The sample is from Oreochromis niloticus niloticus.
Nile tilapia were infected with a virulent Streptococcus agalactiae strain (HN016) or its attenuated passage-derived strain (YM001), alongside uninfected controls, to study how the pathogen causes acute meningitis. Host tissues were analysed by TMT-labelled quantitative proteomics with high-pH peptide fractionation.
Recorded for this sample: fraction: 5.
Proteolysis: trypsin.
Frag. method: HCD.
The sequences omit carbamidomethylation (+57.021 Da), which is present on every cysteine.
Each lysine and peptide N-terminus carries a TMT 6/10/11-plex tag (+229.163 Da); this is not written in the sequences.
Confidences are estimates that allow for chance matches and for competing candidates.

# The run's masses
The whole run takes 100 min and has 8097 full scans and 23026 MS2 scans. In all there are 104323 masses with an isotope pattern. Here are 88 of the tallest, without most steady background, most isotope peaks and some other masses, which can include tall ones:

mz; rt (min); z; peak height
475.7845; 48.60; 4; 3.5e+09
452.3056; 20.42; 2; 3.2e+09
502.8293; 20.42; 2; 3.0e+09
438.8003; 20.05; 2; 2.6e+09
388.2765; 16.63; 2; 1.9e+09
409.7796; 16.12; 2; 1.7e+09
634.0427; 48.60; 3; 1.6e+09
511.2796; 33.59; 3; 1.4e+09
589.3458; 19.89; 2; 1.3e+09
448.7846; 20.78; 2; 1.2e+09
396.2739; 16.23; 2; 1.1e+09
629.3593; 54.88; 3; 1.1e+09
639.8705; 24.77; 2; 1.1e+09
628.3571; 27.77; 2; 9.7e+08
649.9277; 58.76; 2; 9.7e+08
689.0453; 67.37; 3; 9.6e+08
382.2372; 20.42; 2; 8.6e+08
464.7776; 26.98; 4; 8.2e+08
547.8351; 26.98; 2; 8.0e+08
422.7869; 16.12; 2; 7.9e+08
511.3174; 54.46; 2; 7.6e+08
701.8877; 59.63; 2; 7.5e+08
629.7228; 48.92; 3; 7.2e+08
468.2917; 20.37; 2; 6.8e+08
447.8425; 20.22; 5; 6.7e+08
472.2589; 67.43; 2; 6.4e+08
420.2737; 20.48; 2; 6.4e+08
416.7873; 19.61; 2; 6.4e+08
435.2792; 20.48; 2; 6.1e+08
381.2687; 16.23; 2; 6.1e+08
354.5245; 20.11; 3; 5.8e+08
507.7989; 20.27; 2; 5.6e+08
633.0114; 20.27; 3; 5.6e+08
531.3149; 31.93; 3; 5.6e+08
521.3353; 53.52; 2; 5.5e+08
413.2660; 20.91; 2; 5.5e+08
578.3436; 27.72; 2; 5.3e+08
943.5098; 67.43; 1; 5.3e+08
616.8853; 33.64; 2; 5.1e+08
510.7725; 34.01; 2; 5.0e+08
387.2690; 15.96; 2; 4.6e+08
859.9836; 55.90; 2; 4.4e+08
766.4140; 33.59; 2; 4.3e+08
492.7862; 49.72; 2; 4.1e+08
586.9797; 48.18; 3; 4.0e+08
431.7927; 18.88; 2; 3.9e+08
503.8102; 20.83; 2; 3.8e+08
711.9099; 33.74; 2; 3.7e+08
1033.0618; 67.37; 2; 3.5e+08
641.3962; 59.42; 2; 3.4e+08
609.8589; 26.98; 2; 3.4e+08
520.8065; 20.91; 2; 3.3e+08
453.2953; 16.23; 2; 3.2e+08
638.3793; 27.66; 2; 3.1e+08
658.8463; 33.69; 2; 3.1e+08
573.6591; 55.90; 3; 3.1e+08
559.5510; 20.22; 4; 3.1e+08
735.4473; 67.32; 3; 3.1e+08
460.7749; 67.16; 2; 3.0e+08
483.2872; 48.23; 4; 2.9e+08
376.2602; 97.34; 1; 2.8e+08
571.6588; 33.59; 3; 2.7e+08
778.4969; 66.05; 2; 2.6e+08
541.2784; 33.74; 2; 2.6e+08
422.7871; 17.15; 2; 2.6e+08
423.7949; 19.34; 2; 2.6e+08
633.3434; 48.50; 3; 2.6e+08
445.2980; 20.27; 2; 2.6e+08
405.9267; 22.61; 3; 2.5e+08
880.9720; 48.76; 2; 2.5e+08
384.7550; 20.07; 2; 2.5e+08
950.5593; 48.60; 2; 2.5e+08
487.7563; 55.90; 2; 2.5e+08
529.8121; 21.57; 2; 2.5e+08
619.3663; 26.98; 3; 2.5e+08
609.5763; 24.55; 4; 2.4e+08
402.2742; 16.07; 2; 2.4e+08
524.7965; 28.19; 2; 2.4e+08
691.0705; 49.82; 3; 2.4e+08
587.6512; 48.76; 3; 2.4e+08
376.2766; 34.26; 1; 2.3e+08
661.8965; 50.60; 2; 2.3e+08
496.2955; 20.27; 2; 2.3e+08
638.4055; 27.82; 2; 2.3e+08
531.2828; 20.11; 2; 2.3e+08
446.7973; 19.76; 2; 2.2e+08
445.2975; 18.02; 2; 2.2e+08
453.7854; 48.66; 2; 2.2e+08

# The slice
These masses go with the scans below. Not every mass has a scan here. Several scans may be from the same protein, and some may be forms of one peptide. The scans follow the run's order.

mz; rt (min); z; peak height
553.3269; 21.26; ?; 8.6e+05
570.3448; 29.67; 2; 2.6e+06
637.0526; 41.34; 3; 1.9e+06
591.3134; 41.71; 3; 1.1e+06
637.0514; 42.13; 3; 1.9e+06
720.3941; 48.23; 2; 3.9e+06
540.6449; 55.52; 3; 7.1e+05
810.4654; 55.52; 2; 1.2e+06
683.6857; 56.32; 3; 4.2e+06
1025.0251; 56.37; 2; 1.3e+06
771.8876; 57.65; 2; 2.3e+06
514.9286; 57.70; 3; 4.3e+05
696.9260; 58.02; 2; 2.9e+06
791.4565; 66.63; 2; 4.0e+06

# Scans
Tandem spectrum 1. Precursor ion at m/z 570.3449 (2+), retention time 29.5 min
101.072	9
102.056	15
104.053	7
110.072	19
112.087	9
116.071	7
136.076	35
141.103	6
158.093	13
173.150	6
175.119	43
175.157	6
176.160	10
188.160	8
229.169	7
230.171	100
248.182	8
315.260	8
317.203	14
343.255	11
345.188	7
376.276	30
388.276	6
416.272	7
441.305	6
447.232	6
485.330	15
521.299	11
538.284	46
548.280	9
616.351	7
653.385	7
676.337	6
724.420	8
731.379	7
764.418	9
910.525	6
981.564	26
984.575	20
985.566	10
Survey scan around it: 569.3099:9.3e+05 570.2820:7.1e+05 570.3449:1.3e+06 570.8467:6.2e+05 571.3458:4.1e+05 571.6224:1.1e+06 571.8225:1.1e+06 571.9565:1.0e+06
Peak annotations: y1 +K at 376.276, y4 +GGY at 653.385, y5 +A at 724.420, b1 +S at 317.203, b2 +V at 416.272, b6 at 764.418, a2 at 388.276, Y immonium at 136.076, intact tag at 230.171
Best match: SVAGGYK (confidence 0.98)
From: Sorting nexin-30 (SNX30, I3J8F5)

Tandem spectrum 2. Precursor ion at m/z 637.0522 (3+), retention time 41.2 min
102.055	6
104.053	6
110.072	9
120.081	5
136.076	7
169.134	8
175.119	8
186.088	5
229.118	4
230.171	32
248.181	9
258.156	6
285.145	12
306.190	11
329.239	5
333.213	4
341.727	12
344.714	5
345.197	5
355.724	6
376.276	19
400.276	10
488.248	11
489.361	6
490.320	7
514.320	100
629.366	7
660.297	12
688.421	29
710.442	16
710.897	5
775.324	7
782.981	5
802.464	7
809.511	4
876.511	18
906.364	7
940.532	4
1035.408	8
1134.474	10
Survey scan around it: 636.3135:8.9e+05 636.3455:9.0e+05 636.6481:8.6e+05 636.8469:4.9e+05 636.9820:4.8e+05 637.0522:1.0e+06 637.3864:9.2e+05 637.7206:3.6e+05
Peak annotations: y1 +K at 376.276, y2 +I at 489.361, y6 at 940.532, y10 2+ at 782.981, b1 +N(+0.98) at 345.197, b8 2+ at 629.366, b9 2+ +Y at 710.897, Y immonium at 136.076, intact tag at 230.171
Best match: N(+0.98)GKPISSNYIK (confidence 0.75) / something else (confidence 0.25)
From: ATP-dependent 6-phosphofructokinase (PFKL, A0A669CFD0), if the peptide is right

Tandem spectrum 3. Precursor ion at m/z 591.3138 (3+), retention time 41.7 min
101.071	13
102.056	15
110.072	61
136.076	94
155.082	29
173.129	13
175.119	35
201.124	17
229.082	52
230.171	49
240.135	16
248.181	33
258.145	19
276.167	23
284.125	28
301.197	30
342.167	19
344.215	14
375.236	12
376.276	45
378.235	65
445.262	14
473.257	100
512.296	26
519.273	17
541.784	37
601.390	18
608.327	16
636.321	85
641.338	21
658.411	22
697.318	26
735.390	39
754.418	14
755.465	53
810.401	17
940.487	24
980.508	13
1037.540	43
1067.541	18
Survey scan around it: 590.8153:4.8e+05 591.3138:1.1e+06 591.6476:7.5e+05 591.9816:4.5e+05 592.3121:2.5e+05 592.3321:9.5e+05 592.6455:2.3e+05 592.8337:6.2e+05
Peak annotations: y1 +R at 175.119, y2 +T at 276.167, y3 +V at 375.236, y4 +H at 512.296, y5 +E at 641.338, y6 +I at 754.418, y8 +GE at 940.487, y9 +P at 1037.540, y9 2+ at 519.273, b1 +N at 344.215, b2 +E at 473.257, b3 +Y at 636.321, b4 +V at 735.390, a2 at 445.262, a3 at 608.327, int(PG) at 155.082, int(VT-CO) at 173.129, int(VT) at 201.124, int(PGE) at 284.125, E immonium at 102.056, H immonium at 110.072, Y immonium at 136.076, intact tag at 230.171
Best match: NEYVPGEIEHVTR (confidence 0.99)
From: ATP-dependent 6-phosphofructokinase (PFKL, A0A669CFD0)

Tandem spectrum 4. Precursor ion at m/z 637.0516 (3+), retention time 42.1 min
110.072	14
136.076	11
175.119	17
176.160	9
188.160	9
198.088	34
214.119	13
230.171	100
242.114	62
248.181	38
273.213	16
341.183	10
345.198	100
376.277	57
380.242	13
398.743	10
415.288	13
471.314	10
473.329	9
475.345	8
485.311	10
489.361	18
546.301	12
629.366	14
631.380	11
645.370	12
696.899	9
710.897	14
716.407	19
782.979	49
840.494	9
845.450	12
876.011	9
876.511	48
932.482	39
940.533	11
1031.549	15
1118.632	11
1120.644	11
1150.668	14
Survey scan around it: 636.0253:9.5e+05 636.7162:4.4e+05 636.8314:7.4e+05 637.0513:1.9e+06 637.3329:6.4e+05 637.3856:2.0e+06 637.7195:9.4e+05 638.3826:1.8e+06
Peak annotations: y1 +K at 376.277, y2 +I at 489.361, y6 at 940.533, y8 +PI at 1150.668, y10 2+ +GK at 782.979, b1 +N(+0.98) at 345.198, b3 2+ +GK at 380.242, b5 2+ +PI at 485.311, b8 2+ +SSN at 629.366, b9 2+ +Y at 710.897, prec-NH3 3+ at 631.380, Y immonium at 136.076, intact tag at 230.171
Best match: N(+0.98)GKPISSNYIK (confidence 0.99)
From: ATP-dependent 6-phosphofructokinase (PFKL, A0A669CFD0)

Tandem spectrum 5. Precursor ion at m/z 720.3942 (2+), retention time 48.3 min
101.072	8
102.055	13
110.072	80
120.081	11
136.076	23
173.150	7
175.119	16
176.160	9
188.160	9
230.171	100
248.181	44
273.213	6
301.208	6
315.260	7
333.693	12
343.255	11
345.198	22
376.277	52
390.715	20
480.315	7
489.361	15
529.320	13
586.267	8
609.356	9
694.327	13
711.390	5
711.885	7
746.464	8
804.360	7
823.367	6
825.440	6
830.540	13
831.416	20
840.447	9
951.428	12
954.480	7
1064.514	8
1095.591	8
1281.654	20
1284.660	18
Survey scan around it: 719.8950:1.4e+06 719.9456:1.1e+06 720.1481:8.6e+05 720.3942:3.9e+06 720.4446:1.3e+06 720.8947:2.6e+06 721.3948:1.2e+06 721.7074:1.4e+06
Peak annotations: y1 +K at 376.277, y2 +L at 489.361, y4 +EQ at 746.464, y7 +FSD at 1095.591, b1 +D at 345.198, b4 +FSD at 694.327, b5 +E at 823.367, b6 +Q at 951.428, b7 +L at 1064.514, prec-H2O 2+ at 711.390, prec-NH3 2+ at 711.885, Q immonium at 101.072, E immonium at 102.055, F immonium at 120.081, intact tag at 230.171
Best match: DFSDEQLK (confidence 0.75) / something else (confidence 0.25)
From: Transgelin (TAGLN, I3KIQ6), if the peptide is right

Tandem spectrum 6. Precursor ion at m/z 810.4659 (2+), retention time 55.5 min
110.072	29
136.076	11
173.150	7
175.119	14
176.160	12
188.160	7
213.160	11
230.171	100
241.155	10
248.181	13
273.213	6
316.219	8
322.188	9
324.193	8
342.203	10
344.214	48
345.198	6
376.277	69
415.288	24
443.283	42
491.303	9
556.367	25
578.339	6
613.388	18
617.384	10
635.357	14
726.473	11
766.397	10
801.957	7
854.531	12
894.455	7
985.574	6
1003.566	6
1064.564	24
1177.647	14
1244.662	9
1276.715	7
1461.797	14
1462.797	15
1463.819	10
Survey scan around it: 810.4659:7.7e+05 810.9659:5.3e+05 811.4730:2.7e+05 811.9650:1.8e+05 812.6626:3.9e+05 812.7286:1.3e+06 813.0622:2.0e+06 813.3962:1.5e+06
Peak annotations: y1 +K at 376.277, y2 +N(+0.98) at 491.303, y3 +S at 578.339, y4 +G at 635.357, y5 +M at 766.397, y6 +Q at 894.455, y8 +GL at 1064.564, y9 +I at 1177.647, y10 +V at 1276.715, b1 +N at 344.214, b2 +V at 443.283, b3 +I at 556.367, b4 +G at 613.388, b5 +L at 726.473, b6 +Q at 854.531, b7 +M at 985.574, b10 +GSN(+0.98) at 1244.662, a1 at 316.219, a2 at 415.288, prec-NH3 2+ at 801.957, int(VI) at 213.160, intact tag at 230.171
Best match: NVIGLQMGSN(+0.98)K (confidence 0.99)
From: Transgelin (TAGLN, I3KIQ6)

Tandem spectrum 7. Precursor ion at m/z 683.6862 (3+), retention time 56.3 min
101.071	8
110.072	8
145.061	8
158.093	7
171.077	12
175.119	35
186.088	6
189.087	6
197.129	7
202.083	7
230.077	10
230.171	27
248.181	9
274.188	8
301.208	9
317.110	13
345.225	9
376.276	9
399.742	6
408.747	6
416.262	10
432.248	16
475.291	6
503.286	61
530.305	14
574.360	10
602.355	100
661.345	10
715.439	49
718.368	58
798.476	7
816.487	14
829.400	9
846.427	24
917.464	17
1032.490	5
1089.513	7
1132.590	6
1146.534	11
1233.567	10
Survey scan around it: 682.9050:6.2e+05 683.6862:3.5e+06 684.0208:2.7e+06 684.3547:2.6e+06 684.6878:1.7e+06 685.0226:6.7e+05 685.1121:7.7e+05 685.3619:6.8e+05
Peak annotations: y1 +R at 175.119, y2 +V at 274.188, y3 +A at 345.225, y4 +A at 416.262, y5 +N at 530.305, y6 +M at 661.345, y7 +G at 718.368, y8 +Q at 846.427, y9 +A at 917.464, y10 +D at 1032.490, y11 +G at 1089.513, y12 +G at 1146.534, y13 +S at 1233.567, b1 +A at 301.208, b2 +M at 432.248, b3 +A at 503.286, b4 +V at 602.355, b5 +L at 715.439, b6 +T at 816.487, b10 at 1132.590, y1-NH3 at 158.093, y8-NH3 at 829.400, b6-H2O at 798.476, a3 at 475.291, a4 at 574.360, int(SG) at 145.061, int(TS-H2O) at 171.077, int(QG) at 186.088, int(TS) at 189.087, int(SGG) at 202.083, int(GGD) at 230.077, int(SGGD) at 317.110, Q immonium at 101.071, intact tag at 230.171
Best match: AMAVLTSGGDAQGMNAAVR (confidence 0.99)
From: ATP-dependent 6-phosphofructokinase (PFKL, A0A669CFD0)

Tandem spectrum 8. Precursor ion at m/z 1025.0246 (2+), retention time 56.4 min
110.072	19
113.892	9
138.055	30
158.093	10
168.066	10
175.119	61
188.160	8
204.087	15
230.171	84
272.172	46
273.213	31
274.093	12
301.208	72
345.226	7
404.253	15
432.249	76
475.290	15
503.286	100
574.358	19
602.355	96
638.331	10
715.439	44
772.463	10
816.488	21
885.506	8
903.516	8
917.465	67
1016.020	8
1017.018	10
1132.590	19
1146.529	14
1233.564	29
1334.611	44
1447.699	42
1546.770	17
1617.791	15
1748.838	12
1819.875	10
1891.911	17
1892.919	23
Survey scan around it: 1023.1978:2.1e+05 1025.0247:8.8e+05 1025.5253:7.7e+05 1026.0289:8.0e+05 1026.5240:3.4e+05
Same neutral mass as scan 7, at another charge and at about the same time. Recurring here: scan 7's b5, b6, b10, y1, y3, y9, y12 and y13.
Peak annotations: y1 +R at 175.119, y3 +AV at 345.226, y9 at 917.465, y12 +GGD at 1146.529, y13 +S at 1233.564, y14 +T at 1334.611, y15 +L at 1447.699, y16 +V at 1546.770, y17 +A at 1617.791, y18 +M at 1748.838, b1 +A at 301.208, b2 +M at 432.249, b3 +A at 503.286, b4 +V at 602.355, b5 +L at 715.439, b6 +T at 816.488, b7 +S at 903.516, b10 +GGD at 1132.590, y1-NH3 at 158.093, b7-H2O at 885.506, a1 at 273.213, a2 at 404.253, a3 at 475.290, a4 at 574.358, prec-H2O 2+ at 1016.020, intact tag at 230.171
Best match: AMAVLTSGGDAQGMNAAVR (confidence 0.99)
From: ATP-dependent 6-phosphofructokinase (PFKL, A0A669CFD0)

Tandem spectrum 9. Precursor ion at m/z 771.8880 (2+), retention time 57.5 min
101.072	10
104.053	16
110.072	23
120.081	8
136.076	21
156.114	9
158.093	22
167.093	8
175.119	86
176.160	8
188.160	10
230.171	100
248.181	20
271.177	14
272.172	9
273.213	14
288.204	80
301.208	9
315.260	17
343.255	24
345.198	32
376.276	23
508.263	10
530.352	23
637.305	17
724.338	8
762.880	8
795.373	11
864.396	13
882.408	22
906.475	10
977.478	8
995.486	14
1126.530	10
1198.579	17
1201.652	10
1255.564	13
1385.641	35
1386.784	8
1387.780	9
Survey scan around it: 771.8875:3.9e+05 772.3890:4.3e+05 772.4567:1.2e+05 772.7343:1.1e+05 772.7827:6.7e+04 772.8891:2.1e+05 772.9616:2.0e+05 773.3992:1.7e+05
Peak annotations: y1 +R at 175.119, y2 +I at 288.204, y8 at 906.475, y10 +YE at 1198.579, b1 +D at 345.198, b2 +Y at 508.263, b3 +E at 637.305, b4 +S at 724.338, b5 +A at 795.373, b6 +S at 882.408, b7 +L at 995.486, b8 +M at 1126.530, b9 +E at 1255.564, y1-NH3 at 158.093, y2-NH3 at 271.177, b6-H2O at 864.396, b7-H2O at 977.478, prec-H2O 2+ at 762.880, M immonium at 104.053, Y immonium at 136.076, intact tag at 230.171
Best match: DYESASLMEIR (confidence 0.99)
From: Actinin alpha 3b (actn3b, I3K5K1)

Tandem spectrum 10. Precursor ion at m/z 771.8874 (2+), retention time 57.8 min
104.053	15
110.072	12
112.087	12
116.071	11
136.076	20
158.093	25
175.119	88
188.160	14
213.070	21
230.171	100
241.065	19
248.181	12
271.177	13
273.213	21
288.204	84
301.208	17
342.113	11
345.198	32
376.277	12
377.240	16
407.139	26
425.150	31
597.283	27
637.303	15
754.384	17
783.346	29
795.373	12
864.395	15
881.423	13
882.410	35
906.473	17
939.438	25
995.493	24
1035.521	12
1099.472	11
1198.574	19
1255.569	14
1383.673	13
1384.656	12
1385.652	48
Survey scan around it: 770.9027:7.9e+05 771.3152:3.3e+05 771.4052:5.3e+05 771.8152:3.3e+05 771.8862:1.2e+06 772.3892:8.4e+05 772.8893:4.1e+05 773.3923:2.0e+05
The same precursor as scan 9 and at about the same time. The peaks in common include that scan's b5, b6, b7, b9, y1, y2, y8 and y10.
Peak annotations: y1 +R at 175.119, y2 +I at 288.204, y8 at 906.473, y9 +E at 1035.521, y10 +Y at 1198.574, b1 +D at 345.198, b3 +YE at 637.303, b5 +SA at 795.373, b6 +S at 882.410, b7 +L at 995.493, b9 +ME at 1255.569, y1-NH3 at 158.093, y2-NH3 at 271.177, b6-H2O at 864.395, M immonium at 104.053, R-NH3 immonium at 112.087, Y immonium at 136.076, intact tag at 230.171
Best match: DYESASLMEIR (confidence 0.99)
From: Actinin alpha 3b (actn3b, I3K5K1)

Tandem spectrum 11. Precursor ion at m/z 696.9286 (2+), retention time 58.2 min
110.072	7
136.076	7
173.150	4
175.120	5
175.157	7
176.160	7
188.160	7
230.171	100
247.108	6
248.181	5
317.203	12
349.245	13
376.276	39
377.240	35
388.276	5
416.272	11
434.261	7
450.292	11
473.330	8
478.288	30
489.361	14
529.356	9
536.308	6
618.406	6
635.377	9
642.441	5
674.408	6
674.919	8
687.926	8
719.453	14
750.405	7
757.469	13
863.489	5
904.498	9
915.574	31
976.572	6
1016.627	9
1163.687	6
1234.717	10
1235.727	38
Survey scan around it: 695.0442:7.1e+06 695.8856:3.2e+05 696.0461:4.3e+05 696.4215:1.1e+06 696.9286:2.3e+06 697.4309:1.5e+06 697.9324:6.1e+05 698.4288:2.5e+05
Peak annotations: y1 +K at 376.276, y2 +L at 489.361, y3 +E at 618.406, y4 +T at 719.453, y6 +PV at 915.574, y7 +T at 1016.627, b1 +F at 377.240, b2 +T at 478.288, b4 +PV at 674.408, b6 +TE at 904.498, a1 at 349.245, a2 at 450.292, prec-H2O 2+ at 687.926, intact tag at 230.171
Best match: FTPVTELK (confidence 0.99)
From: ATP-dependent 6-phosphofructokinase (PFKL, A0A669CFD0)

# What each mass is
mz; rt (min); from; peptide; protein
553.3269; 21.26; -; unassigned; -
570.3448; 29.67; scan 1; SVAGGYK; SNX30
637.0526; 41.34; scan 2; N(+0.98)GKPISSNYIK (uncertain); PFKL, if the peptide is right
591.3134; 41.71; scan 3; NEYVPGEIEHVTR; PFKL
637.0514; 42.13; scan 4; N(+0.98)GKPISSNYIK; PFKL
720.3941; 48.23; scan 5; DFSDEQLK (uncertain); TAGLN, if the peptide is right
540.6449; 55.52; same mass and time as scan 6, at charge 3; NVIGLQMGSN(+0.98)K; TAGLN
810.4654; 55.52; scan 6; NVIGLQMGSN(+0.98)K; TAGLN
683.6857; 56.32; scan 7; AMAVLTSGGDAQGMNAAVR; PFKL
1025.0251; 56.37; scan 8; AMAVLTSGGDAQGMNAAVR; PFKL
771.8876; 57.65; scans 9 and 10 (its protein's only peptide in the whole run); DYESASLMEIR; actn3b (rests on one peptide)
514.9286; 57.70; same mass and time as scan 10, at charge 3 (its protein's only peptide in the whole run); DYESASLMEIR; actn3b (rests on one peptide)
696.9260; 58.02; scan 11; FTPVTELK; PFKL
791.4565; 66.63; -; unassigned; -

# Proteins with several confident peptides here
- Scans 3, 4, 7, 8 and 11: 4 peptides of ATP-dependent 6-phosphofructokinase (PFKL, A0A669CFD0). These scans cover residues 17-35, 265-275, 738-745 and 778-790 of its 799 residues. Scan 2 may belong here too.